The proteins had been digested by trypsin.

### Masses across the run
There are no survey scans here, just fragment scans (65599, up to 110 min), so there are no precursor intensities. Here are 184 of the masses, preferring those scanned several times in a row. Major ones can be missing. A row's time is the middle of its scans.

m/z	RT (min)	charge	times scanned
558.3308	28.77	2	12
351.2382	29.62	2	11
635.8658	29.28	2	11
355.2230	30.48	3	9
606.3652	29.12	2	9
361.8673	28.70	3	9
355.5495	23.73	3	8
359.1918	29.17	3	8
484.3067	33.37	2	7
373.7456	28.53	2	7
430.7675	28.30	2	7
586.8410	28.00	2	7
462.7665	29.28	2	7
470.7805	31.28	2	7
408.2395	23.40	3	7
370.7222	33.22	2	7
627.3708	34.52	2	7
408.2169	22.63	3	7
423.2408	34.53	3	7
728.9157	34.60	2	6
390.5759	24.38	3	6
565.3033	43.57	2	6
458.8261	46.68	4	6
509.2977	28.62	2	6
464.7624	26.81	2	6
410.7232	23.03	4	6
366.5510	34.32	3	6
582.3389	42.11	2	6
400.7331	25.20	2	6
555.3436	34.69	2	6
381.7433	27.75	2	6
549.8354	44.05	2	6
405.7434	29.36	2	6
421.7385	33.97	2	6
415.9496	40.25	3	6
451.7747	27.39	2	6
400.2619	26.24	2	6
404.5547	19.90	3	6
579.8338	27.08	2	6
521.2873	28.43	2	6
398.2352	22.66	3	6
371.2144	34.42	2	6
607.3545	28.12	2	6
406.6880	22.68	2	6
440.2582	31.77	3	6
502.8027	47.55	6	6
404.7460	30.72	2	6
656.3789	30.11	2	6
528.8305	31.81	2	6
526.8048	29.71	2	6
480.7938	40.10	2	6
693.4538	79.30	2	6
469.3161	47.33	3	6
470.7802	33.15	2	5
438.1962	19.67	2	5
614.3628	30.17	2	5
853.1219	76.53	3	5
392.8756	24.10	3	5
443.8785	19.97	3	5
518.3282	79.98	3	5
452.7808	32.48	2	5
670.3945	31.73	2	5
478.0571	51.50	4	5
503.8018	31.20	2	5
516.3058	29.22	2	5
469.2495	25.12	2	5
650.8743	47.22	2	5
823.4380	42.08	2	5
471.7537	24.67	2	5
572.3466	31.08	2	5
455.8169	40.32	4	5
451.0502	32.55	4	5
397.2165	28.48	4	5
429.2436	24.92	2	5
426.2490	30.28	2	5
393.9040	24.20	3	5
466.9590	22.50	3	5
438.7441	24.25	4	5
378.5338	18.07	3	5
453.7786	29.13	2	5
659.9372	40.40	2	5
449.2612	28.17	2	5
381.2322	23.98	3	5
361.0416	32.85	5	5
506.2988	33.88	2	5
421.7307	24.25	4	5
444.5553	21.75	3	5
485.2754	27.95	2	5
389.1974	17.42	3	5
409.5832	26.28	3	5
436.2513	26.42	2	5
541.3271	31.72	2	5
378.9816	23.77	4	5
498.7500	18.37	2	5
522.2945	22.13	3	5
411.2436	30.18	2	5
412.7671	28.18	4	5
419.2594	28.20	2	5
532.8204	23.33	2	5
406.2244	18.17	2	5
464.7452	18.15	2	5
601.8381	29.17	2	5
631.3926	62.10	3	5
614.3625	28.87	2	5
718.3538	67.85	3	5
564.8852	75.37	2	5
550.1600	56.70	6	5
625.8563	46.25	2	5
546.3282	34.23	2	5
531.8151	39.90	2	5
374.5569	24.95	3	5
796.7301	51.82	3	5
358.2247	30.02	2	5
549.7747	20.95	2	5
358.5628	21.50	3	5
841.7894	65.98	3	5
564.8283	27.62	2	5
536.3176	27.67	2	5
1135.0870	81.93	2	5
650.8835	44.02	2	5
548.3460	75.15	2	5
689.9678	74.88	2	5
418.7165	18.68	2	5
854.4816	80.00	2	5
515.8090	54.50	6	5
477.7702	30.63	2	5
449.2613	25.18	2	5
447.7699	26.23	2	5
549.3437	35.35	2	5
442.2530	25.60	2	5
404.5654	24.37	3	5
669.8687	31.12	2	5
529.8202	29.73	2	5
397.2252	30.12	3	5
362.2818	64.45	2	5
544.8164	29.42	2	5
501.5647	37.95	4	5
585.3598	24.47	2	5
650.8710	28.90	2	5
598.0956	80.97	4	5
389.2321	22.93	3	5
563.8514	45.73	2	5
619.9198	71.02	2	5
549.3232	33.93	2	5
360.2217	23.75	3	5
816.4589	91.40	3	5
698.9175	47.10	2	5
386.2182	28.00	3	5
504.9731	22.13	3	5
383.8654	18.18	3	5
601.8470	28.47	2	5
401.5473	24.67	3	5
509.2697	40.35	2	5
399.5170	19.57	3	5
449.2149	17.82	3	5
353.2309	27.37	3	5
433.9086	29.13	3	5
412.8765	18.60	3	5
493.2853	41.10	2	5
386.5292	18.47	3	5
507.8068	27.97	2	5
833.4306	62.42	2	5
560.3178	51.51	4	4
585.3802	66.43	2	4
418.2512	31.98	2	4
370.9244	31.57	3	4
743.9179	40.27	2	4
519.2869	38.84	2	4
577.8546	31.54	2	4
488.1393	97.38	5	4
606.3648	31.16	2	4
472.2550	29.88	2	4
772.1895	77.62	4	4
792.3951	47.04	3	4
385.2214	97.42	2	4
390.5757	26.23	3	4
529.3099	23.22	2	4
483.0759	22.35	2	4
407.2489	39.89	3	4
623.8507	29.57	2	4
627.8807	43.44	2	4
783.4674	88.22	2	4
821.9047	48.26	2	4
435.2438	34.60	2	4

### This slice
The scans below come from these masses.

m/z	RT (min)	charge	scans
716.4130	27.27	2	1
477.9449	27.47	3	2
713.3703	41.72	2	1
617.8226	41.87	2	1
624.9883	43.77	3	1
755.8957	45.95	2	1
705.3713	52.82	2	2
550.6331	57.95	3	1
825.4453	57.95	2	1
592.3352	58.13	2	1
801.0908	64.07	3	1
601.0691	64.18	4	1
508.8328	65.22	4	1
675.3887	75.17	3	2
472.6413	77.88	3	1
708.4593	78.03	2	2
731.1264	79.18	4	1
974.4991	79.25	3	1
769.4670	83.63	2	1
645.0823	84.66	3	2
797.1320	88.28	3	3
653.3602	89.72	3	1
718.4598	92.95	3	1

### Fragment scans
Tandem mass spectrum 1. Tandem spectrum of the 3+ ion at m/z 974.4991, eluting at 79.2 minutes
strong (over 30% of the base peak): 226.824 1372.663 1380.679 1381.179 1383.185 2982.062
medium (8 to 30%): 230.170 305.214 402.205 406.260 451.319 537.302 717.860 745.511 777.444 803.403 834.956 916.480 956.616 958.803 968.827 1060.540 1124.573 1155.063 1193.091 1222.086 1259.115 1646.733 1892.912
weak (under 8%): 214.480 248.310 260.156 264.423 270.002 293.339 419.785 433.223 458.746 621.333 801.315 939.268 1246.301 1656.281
Assignment: (+304.21)-TMHEIITEVERNEEEYYK(+304.21) - near certain, 99%
Fragment annotation:
intact tag	305.214
b4++	402.205
b1	406.260
y1	451.319
b5++	458.746
b2	537.302
b8-H2O++	621.333
y8++	717.860
y3	777.444
b4	803.403
b5	916.480
precursor-NH3+++	968.827
y15++	1124.573
y16++	1193.091
y12	1892.912

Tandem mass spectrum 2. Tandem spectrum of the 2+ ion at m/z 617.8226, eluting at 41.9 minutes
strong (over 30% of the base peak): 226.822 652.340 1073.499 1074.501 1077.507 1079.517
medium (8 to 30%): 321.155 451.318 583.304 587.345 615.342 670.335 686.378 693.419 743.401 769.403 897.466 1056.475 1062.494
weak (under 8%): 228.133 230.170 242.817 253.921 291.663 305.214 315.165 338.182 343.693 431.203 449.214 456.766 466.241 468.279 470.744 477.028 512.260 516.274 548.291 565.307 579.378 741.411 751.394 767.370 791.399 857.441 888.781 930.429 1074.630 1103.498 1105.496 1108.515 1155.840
Assignment: (+304.21)-YDSVQYR - near certain, 99%
Fragment annotation:
intact tag	305.214
internal SVQ	315.165
y2-NH3	321.155
y2	338.182
y3-NH3	449.214
y3	466.241
b1	468.279
y4-NH3	548.291
y4	565.307
b2	583.304
y5	652.340
b3	670.335
a4	741.411
b4-H2O	751.394
y6	767.370
b4	769.403
b5	897.466

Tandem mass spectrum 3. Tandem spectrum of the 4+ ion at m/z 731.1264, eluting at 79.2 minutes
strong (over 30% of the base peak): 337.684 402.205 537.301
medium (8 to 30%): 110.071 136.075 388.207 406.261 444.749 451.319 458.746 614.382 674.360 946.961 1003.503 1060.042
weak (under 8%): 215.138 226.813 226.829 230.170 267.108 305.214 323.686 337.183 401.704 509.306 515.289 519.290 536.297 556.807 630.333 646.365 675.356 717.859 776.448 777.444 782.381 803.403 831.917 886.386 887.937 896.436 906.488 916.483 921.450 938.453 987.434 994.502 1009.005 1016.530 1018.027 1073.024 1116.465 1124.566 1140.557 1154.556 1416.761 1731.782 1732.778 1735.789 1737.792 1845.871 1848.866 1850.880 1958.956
Same neutral mass as scan 1, at another charge and at about the same time. Recurring here: that scan's b4, b4++, b5, b5++, y1, y3, y8++ and y15++.
Assignment: (+304.21)-TMHEIITEVERNEEEYYK(+304.21) - near certain, 99%
Fragment annotation:
immonium H	110.071
immonium Y	136.075
internal IT	215.138
internal HE	267.108
intact tag	305.214
b3++	337.684
b4++	402.205
b1	406.261
y1	451.319
b5++	458.746
a2	509.306
b6++	515.289
b2-H2O	519.290
b2	537.301
b7-H2O++	556.807
y2	614.382
b8++	630.333
a3	646.365
b3	674.360
y8++	717.859
y3	777.444
y9++	782.381
b4	803.403
y10++	831.917
y11++	896.436
y4	906.488
b5	916.483
y12-NH3++	938.453
y12++	946.961
y13-H2O++	994.502
y13++	1003.503
y14++	1060.042
b15++	1073.024
y15++	1124.566
b16++	1154.556

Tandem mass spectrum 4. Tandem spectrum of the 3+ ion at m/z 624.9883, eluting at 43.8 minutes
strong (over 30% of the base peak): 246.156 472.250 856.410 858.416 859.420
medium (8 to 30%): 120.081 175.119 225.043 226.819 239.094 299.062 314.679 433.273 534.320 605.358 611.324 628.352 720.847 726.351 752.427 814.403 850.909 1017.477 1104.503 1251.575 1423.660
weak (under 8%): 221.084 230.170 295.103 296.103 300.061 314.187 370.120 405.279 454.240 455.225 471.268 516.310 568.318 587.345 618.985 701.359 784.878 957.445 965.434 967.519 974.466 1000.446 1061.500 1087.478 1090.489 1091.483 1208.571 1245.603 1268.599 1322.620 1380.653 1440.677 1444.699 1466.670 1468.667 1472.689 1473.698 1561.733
Assignment: (+304.21)-QTAFSQYDRPQ(+0.98)AR - near certain, 98%
Fragment annotation:
immonium F	120.081
y1	175.119
y2	246.156
y5++	314.679
a1	405.279
b1	433.273
y4-H2O	454.240
y4-NH3	455.225
y4	472.250
b2-H2O	516.310
b2	534.320
b3-H2O	587.345
b3	605.358
y5-NH3	611.324
precursor-H2O+++	618.985
y5	628.352
b9++	701.359
y12++	720.847
y6-NH3	726.351
b4	752.427
b11++	814.403
b6	967.519
y8-NH3	1017.477
y9-NH3	1104.503
b8	1245.603
y10-NH3	1251.575
y10	1268.599
y11-NH3	1322.620
y12-NH3	1423.660
y12	1440.677

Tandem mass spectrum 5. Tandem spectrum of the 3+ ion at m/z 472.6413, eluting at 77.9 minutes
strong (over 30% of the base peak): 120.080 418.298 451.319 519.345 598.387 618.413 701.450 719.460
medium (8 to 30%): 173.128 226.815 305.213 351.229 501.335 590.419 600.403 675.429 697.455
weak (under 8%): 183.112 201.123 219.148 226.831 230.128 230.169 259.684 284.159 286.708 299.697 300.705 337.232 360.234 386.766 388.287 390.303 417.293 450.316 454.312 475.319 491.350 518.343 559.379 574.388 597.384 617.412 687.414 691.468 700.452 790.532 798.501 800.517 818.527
Assignment: (+304.21)-LTVTVFK(+304.21) - toss-up, 50%; (+304.21)-ITVTVFK(+304.21) - toss-up, 50%
The I/L forms fit the peaks equally well.
Fragment annotation for the first candidate:
immonium F	120.080
internal TV-CO	173.128
internal TV-H2O	183.112
internal TV	201.123
y2++	299.697
intact tag	305.213
a1	390.303
b1	418.298
y1	451.319
a2	491.350
b2-H2O	501.335
b2	519.345
a3	590.419
y2	598.387
b3-H2O	600.403
b3	618.413
a4	691.468
y3	697.455
b4-H2O	701.450
b4	719.460
a5	790.532
y4	798.501
b5-H2O	800.517
b5	818.527

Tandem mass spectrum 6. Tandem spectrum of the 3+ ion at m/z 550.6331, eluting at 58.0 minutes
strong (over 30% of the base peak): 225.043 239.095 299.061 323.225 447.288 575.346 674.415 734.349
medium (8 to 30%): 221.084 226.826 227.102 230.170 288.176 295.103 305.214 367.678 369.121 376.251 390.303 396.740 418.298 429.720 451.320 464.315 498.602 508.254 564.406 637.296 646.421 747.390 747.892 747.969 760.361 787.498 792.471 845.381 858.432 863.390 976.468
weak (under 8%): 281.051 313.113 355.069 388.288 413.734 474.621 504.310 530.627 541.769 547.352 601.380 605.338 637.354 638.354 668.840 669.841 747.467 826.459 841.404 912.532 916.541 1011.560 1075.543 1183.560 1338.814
Assignment: (+304.21)-AAQVLEPEMTTR - near certain, 99%
Fragment annotation:
internal EP	227.102
intact tag	305.214
y6++	367.678
b1	376.251
b2	447.288
y4	508.254
a3	547.352
b3	575.346
y5	637.296
a4	646.421
b4	674.415
y6	734.349
b5	787.498
y7-H2O	845.381
y7	863.390
b6	916.541
y8	976.468
y9	1075.543

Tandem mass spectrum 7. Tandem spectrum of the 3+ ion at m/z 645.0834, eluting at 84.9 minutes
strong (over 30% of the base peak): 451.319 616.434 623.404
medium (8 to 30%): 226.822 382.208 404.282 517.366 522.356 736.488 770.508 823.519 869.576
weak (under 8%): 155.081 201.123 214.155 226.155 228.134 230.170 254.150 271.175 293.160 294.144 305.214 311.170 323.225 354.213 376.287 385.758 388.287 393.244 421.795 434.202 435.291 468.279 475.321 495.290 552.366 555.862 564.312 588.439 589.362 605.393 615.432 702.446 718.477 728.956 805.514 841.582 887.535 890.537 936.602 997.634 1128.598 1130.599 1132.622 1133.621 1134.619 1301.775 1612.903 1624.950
Assignment: (+304.21)-VLVPGVQISLTAK(+304.21) - near certain, 99%
Fragment annotation:
internal PG	155.081
internal IS	201.123
internal VQ	228.134
internal VPG	254.150
intact tag	305.214
a1	376.287
internal PGVQ	382.208
b1	404.282
y1	451.319
internal PGVQI	495.290
b2	517.366
y2	522.356
a3	588.439
y3-H2O	605.393
b3	616.434
y3	623.404
y4-H2O	718.477
y4	736.488
b5	770.508
y5-H2O	805.514
y5	823.519
a6	841.582
b6	869.576
y6	936.602
b7	997.634

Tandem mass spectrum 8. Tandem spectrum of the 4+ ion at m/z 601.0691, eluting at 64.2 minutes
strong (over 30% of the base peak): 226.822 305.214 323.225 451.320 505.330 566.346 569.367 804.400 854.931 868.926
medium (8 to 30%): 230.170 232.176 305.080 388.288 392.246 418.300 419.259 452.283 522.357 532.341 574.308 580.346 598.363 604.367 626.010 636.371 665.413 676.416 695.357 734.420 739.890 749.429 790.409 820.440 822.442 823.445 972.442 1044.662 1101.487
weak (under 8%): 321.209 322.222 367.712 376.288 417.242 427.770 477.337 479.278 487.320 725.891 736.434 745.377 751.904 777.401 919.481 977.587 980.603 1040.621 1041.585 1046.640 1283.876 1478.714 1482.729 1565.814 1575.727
Assignment: (+304.21)-SIMPEERPSFEEVDK(+304.21) - near certain, 99%
Fragment annotation:
intact tag	305.214
b1	392.246
y1	451.320
a2	477.337
b2-H2O	487.320
b2	505.330
y2	566.346
b7++	574.308
b3	636.371
y3	665.413
b10++	739.890
b11++	804.400
b12++	868.926

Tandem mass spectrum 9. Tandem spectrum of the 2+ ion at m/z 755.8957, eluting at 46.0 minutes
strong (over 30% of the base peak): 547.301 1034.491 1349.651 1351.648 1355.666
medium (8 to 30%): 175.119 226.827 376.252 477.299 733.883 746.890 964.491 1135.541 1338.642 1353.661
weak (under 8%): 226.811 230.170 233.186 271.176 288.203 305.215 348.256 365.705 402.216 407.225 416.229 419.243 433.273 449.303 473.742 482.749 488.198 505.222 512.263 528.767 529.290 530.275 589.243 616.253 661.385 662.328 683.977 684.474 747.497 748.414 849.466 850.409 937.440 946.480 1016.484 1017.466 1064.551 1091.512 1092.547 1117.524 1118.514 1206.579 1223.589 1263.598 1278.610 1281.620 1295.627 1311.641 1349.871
Assignment: (+304.21)-ATPSSTDQMLR - near certain, 99%
Fragment annotation:
y1	175.119
y2-NH3	271.176
y2	288.203
intact tag	305.215
a1	348.256
b1	376.252
y3-NH3	402.216
y3	419.243
a2	449.303
b2	477.299
internal PSSTD	488.198
y4-H2O	529.290
y4-NH3	530.275
y4	547.301
internal PSSTDQ	616.253
b4	661.385
y5	662.328
precursor-H2O++	746.890
b5	748.414
b6	849.466
y7	850.409
y8	937.440
b7-H2O	946.480
b7	964.491
y9-H2O	1016.484
y9-NH3	1017.466
y9	1034.491
a8	1064.551
b8	1092.547
y10-H2O	1117.524
y10-NH3	1118.514
y10	1135.541
b9	1223.589

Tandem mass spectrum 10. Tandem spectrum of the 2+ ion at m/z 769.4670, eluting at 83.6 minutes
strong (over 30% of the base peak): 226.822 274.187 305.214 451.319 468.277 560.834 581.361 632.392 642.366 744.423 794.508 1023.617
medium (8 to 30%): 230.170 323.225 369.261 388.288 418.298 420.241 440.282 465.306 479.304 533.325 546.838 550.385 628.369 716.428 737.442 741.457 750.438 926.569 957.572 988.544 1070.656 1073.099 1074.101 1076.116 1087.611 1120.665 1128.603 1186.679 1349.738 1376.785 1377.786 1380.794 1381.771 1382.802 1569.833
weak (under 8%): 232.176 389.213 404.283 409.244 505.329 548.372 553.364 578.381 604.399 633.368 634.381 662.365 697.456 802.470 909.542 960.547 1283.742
Assignment: (+304.21)-YLYPFVK(+304.21) - near certain, 99%
Fragment annotation:
intact tag	305.214
a1	440.282
y1	451.319
b1	468.277
y2	550.385
a2	553.364
b2	581.361
y3	697.456
a3	716.428
b3	744.423
y4	794.508
y5	957.572
a5	960.547
b5	988.544
y6	1070.656
b6	1087.611

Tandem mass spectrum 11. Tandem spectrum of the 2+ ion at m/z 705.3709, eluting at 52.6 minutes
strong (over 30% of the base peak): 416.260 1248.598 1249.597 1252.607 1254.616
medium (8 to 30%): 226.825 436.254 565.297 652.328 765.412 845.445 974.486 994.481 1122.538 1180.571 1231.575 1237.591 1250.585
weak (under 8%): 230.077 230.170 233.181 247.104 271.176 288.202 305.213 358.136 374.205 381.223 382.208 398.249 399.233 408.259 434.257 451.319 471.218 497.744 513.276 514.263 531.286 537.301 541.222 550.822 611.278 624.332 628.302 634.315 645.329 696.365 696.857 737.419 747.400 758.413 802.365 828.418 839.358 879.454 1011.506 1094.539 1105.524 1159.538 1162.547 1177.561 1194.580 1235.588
Assignment: (+304.21)-MESINDQIR - near certain, 99%
Fragment annotation:
y2-NH3	271.176
y2	288.202
intact tag	305.213
internal NDQ	358.136
y3-H2O	398.249
y3-NH3	399.233
a1	408.259
y3	416.260
b1	436.254
internal INDQ	471.218
y4-H2O	513.276
y4-NH3	514.263
y4	531.286
a2	537.301
b2	565.297
a3	624.332
y5-NH3	628.302
b3-H2O	634.315
y5	645.329
b3	652.328
precursor-H2O++	696.365
precursor-NH3++	696.857
a4	737.419
b4-H2O	747.400
y6	758.413
b4	765.412
y7-NH3	828.418
y7	845.445
b5	879.454
y8	974.486
b6	994.481
a7	1094.539
b7	1122.538

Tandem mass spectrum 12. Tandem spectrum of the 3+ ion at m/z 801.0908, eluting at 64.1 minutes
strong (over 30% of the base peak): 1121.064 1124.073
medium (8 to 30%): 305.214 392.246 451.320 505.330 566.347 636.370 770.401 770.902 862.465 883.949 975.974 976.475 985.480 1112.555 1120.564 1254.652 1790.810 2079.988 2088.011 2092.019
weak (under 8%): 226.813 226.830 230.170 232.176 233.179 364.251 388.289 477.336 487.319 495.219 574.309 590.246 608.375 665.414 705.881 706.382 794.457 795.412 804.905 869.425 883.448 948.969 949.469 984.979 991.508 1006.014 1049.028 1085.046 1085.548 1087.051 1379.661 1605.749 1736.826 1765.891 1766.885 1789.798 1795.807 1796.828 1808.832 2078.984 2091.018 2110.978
The same neutral mass as scan 8, in a different charge state and at about the same time. The peaks in common include scan 8's b1, b2, b3, b7++, y1, y2 and y3.
Assignment: (+304.21)-SIMPEERPSFEEVDK(+304.21) - near certain, 99%
Fragment annotation:
intact tag	305.214
a1	364.251
b1	392.246
y1	451.320
a2	477.336
b2-H2O	487.319
b2	505.330
y2	566.347
b7++	574.309
internal PSFEE	590.246
a3	608.375
b3	636.370
y3	665.414
y9++	705.881
y9++ isotope	706.382
y10++	770.401
y10++ isotope	770.902
y4	794.457
precursor-NH3+++	795.412
b5	862.465
y12++	883.448
y12++ isotope	883.949
y13++	948.969
y13++ isotope	949.469
b14++	975.974
b14++ isotope	976.475
b6	991.508
y8	1254.652
y12	1765.891
y12 isotope	1766.885

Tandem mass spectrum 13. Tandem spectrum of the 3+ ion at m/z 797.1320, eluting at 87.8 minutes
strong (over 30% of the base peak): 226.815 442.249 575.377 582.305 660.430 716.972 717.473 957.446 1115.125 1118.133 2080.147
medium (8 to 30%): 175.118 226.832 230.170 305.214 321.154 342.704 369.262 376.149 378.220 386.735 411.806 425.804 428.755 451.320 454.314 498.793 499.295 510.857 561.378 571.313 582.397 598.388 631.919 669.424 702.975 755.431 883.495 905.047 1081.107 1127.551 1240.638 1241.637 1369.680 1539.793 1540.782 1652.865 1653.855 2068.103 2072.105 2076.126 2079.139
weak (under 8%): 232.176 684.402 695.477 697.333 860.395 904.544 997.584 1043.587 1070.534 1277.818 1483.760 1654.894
Assignment: (+304.21)-K(+304.21)IGLELGLPYDMLYR - near certain, 99%
Fragment annotation:
y1	175.118
intact tag	305.214
y2-NH3	321.154
b1++	369.262
internal PYD	376.149
b2++	425.804
b3++	454.314
b4++	510.857
b5++	575.377
y4	582.305
b6++	631.919
b7++	660.430
y5	697.333
b8++	716.972
b8++ isotope	717.473
y6	860.395
b11++	904.544
y7	957.446
y8	1070.534
y9	1127.551
y10	1240.638
y10 isotope	1241.637
y11	1369.680
y13	1539.793
y14	1652.865
y14 isotope	1653.855

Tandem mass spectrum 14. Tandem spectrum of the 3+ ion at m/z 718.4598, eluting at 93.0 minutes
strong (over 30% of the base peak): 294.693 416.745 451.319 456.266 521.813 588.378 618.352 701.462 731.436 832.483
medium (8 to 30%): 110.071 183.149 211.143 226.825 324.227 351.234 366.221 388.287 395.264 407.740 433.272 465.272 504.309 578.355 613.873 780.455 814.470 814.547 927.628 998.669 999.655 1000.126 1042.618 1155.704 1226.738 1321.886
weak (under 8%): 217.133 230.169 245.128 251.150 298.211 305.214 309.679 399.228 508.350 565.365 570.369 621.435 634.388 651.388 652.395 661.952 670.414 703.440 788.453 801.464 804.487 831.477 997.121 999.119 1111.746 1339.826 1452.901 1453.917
Assignment: (+304.21)-QANLTPLLAILLHK(+304.21) - near certain, 99%
Fragment annotation:
immonium H	110.071
internal PL-CO	183.149
internal PL	211.143
internal LH	251.150
y2++	294.693
internal LLA	298.211
intact tag	305.214
internal PLL	324.227
y3++	351.234
internal PLLA	395.264
b1	433.272
y1	451.319
b2	504.309
internal PLLAI	508.350
y2-H2O	570.369
y2	588.378
b3	618.352
internal PLLAIL	621.435
y3	701.462
a4	703.440
b4	731.436
a5	804.487
b5-H2O	814.470
y4	814.547
b5	832.483
y5	927.628
y6	998.669
b7	1042.618
y7	1111.746
b8	1155.704
b9	1226.738
y9	1321.886
b10	1339.826
b11	1452.901
b11 isotope	1453.917

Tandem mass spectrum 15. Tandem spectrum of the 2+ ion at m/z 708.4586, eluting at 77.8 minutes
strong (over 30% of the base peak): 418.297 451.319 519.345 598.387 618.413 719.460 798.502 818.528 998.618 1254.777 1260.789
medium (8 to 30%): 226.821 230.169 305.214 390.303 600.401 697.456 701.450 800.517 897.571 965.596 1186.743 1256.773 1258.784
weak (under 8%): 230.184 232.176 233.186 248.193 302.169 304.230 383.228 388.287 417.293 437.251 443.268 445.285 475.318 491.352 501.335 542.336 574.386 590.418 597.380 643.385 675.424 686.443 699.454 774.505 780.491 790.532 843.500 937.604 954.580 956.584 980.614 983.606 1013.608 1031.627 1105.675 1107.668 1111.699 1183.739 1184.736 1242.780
Assignment: (+304.21)-LTVTVFK(+304.21) - toss-up, 50%; (+304.21)-ITVTVFK(+304.21) - toss-up, 50%
The I/L forms fit the peaks equally well.
Fragment annotation for the first candidate:
internal TVT	302.169
intact tag	305.214
a1	390.303
b1	418.297
y1	451.319
a2	491.352
b2-H2O	501.335
b2	519.345
a3	590.418
y2	598.387
b3-H2O	600.401
b3	618.413
y3	697.456
precursor-H2O++	699.454
b4-H2O	701.450
b4	719.460
y4-H2O	780.491
a5	790.532
y4	798.502
b5-H2O	800.517
b5	818.528
y5	897.571
a6	937.604
b6	965.596
y6-H2O	980.614
y6	998.618

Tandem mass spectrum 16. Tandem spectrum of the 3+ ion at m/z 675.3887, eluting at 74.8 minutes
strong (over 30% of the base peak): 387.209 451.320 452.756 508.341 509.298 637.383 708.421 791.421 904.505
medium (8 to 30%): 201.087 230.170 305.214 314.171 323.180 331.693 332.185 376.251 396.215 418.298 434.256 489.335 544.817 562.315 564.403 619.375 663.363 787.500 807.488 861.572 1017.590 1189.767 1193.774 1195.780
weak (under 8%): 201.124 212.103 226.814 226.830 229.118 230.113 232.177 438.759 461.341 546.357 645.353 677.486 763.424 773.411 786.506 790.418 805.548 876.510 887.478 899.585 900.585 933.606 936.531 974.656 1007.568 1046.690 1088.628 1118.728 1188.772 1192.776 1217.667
Assignment: (+304.21)-EQTQILAEVAEGK(+304.21) - near certain, 99%
Fragment annotation:
internal AE	201.087
internal EV-CO	201.124
internal QT-H2O	212.103
internal EV	229.118
internal QT	230.113
intact tag	305.214
internal LAE	314.171
b1	434.256
y1	451.320
y2	508.341
b2	562.315
y3-H2O	619.375
y3	637.383
b3-H2O	645.353
b3	663.363
y4	708.421
a4	763.424
b4-H2O	773.411
b4	791.421
y5	807.488
a5	876.510
b5-NH3	887.478
b5	904.505
y6	936.531
y7	1007.568
b6	1017.590
b7	1088.628
b8	1217.667

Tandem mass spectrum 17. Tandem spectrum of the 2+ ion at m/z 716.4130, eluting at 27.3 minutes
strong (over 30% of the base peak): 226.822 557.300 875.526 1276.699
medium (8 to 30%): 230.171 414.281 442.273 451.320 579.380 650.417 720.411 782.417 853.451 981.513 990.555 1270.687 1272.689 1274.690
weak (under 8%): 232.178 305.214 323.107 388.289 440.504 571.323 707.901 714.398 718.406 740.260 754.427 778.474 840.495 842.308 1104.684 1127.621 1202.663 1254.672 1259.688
Assignment: (+304.21)-HDPQAQK(+304.21) - near certain, 99%
Fragment annotation:
intact tag	305.214
a1	414.281
b1	442.273
y1	451.320
b2	557.300
y2	579.380
y3	650.417
precursor-NH3++	707.901
y4	778.474
b4	782.417
b5	853.451
y5	875.526
b6	981.513
y6	990.555

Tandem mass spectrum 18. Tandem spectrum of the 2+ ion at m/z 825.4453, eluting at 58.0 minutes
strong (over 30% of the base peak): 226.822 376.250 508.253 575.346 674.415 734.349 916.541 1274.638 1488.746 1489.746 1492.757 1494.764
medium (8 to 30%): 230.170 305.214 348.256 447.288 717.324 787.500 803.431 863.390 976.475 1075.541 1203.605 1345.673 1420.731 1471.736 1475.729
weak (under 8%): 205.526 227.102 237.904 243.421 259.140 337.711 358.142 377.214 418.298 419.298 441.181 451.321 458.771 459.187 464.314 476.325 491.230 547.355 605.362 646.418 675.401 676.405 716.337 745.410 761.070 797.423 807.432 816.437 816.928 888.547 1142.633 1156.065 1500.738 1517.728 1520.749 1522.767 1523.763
The same neutral mass as scan 6, at another charge and at about the same time. Recurring here: that scan's b4, b5, b6, y4, y6, y7, y8 and y9.
Assignment: (+304.21)-AAQVLEPEMTTR - near certain, 99%
Fragment annotation:
internal EP	227.102
y2-NH3	259.140
intact tag	305.214
a1	348.256
internal PEM	358.142
b1	376.250
y3	377.214
b2	447.288
internal PEMT	459.187
y4-NH3	491.230
y4	508.253
a3	547.355
b3	575.346
a4	646.418
b4	674.415
y6-H2O	716.337
y6-NH3	717.324
y6	734.349
b5	787.500
precursor-H2O++	816.437
precursor-NH3++	816.928
y7	863.390
a6	888.547
b6	916.541
y8	976.475
y9	1075.541
b8	1142.633
y10	1203.605
y11	1274.638

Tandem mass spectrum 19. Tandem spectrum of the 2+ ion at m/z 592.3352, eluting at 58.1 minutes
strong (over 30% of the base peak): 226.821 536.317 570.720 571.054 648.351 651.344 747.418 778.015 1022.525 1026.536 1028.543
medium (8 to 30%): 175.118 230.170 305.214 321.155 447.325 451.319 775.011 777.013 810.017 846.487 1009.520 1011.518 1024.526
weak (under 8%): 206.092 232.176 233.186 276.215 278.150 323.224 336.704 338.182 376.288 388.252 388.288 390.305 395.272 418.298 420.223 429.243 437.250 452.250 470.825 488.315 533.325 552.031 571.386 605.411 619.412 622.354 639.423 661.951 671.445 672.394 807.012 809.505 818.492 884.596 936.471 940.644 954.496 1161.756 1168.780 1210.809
Assignment: (+304.21)-LDN(+0.98)VVYR - near certain, 99%
Fragment annotation:
y1	175.118
intact tag	305.214
y2-NH3	321.155
y2	338.182
a1	390.305
b1	418.298
y3-NH3	420.223
y3	437.250
b2	533.325
y4	536.317
b3	648.351
y5	651.344
b4	747.418
a5	818.492
b5	846.487

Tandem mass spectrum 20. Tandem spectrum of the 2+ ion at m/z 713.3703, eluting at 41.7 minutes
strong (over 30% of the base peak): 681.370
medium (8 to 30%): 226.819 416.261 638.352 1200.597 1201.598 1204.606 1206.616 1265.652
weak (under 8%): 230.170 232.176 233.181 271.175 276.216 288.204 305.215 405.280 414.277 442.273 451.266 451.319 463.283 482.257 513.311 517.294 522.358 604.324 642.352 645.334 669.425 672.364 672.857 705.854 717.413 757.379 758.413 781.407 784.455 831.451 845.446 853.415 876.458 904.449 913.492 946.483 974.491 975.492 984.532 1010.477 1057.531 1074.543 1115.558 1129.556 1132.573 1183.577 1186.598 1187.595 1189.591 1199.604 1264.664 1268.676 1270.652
Relative to scan 11, the neutral mass is about 16.00 Da heavier. Recurring here: that scan's y2, y3, y5, y6, y7 and y8. Shifted by that mass: that scan's b4 to 781.407, b6 to 1010.477.
Assignment: (+304.21)-M(+15.99)ESINDQIR - very likely, 90%
Fragment annotation:
y2-NH3	271.175
y2	288.204
intact tag	305.215
y3	416.261
b2-CH4SO	517.294
b3-CH4SO	604.324
y5	645.334
precursor-CH4SO++	681.370
b4-CH4SO	717.413
y6	758.413
b4	781.407
b5-CH4SO	831.451
y7	845.446
b6-CH4SO	946.483
y8	974.491
y8 isotope	975.492
b6	1010.477
b7-CH4SO	1074.543
Another precursor seems to contribute: (+304.21)-HAEDFAK(+304.21) (2+), giving y1 451.319, b2 513.311, y2 522.358, b3 642.352, y3 669.425, b4 757.379, y4 784.455, b5 904.449, y5 913.492, y6 984.532

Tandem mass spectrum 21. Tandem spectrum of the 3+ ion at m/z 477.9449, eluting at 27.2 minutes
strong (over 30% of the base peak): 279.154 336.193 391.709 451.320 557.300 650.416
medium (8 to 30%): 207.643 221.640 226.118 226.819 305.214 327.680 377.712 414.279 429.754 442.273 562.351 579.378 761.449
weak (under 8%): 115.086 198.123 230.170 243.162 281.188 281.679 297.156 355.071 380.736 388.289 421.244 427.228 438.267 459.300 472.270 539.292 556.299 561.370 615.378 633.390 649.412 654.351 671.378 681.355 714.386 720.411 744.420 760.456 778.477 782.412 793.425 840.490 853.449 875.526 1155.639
The same neutral mass as scan 17, in a different charge state and at about the same time. The peaks in common include that scan's b2, b4, b5, y1, y2, y3, y4 and y5.
Assignment: (+304.21)-HDPQAQK(+304.21) - near certain, 99%
Fragment annotation:
internal PQ-CO	198.123
b1++	221.640
internal PQ	226.118
b2++	279.154
y2-NH3++	281.679
internal PQA	297.156
intact tag	305.214
b3++	327.680
b4++	391.709
a1	414.279
b5++	427.228
y5-NH3++	429.754
y5++	438.267
b1	442.273
y1	451.320
precursor-NH3+++	472.270
b2-H2O	539.292
b2	557.300
y2-H2O	561.370
y2-NH3	562.351
y2	579.378
y3-NH3	633.390
y3	650.416
b3	654.351
y4-NH3	761.449
y4	778.477
b4	782.412
b5	853.449
y5	875.526

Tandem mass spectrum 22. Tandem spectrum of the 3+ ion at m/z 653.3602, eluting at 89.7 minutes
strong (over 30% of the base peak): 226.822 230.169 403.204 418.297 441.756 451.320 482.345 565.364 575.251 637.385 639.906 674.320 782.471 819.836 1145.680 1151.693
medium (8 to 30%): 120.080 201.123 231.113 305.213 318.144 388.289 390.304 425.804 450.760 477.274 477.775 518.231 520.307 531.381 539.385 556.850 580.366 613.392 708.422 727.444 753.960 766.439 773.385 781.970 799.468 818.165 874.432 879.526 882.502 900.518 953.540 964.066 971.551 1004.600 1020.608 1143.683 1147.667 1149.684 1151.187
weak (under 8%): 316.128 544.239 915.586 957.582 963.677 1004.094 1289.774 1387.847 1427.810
Assignment: (+304.21)-IFSFTALTVVGDGNGR - near certain, 99%
Fragment annotation:
immonium F	120.080
intact tag	305.213
a1	390.304
y4	403.204
b1	418.297
y5	518.231
b2	565.364
y6	575.251
y7	674.320
y8	773.385
b4	799.468
y9	874.432
b5-H2O	882.502
b5	900.518
b6-H2O	953.540
b6	971.551

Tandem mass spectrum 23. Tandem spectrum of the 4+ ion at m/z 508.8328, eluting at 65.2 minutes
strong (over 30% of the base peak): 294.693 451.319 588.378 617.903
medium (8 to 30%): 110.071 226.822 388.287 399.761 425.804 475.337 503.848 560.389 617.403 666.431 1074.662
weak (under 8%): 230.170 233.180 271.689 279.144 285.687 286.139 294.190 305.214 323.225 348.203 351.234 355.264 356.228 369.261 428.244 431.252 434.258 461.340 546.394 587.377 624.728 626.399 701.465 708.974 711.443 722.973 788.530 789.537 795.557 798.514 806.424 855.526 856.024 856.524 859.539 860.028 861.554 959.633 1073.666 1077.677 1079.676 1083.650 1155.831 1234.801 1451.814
Assignment: (+304.21)-K(+304.21)LVGLDPIHK(+304.21) - near certain, 99%
Fragment annotation:
immonium H	110.071
internal GLD	286.139
y2++	294.693
intact tag	305.214
internal PIH	348.203
y3++	351.234
b1++	369.261
y4++	399.761
b2++	425.804
y1	451.319
b3++	475.337
b4++	503.848
b5++	560.389
y2	588.378
b6++	617.903
b7++	666.431
y3	701.465
b8++	722.973
y4	798.514
y7	1083.650
b6	1234.801

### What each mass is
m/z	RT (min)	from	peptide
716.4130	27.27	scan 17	(+304.21)-HDPQAQK(+304.21)
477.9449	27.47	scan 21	(+304.21)-HDPQAQK(+304.21)
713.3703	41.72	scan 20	(+304.21)-M(+15.99)ESINDQIR
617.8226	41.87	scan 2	(+304.21)-YDSVQYR
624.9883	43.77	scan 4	(+304.21)-QTAFSQYDRPQ(+0.98)AR
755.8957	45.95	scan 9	(+304.21)-ATPSSTDQMLR
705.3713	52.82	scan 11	(+304.21)-MESINDQIR
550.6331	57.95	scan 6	(+304.21)-AAQVLEPEMTTR
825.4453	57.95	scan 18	(+304.21)-AAQVLEPEMTTR
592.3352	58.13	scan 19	(+304.21)-LDN(+0.98)VVYR
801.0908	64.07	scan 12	(+304.21)-SIMPEERPSFEEVDK(+304.21)
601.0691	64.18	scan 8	(+304.21)-SIMPEERPSFEEVDK(+304.21)
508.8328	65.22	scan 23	(+304.21)-K(+304.21)LVGLDPIHK(+304.21)
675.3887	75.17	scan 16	(+304.21)-EQTQILAEVAEGK(+304.21)
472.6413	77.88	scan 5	(+304.21)-LTVTVFK(+304.21) (I or L uncertain)
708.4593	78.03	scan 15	(+304.21)-LTVTVFK(+304.21) (I or L uncertain)
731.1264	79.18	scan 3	(+304.21)-TMHEIITEVERNEEEYYK(+304.21)
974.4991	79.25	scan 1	(+304.21)-TMHEIITEVERNEEEYYK(+304.21)
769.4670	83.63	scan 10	(+304.21)-YLYPFVK(+304.21)
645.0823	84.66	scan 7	(+304.21)-VLVPGVQISLTAK(+304.21)
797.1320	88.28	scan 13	(+304.21)-K(+304.21)IGLELGLPYDMLYR
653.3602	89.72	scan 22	(+304.21)-IFSFTALTVVGDGNGR
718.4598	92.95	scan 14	(+304.21)-QANLTPLLAILLHK(+304.21)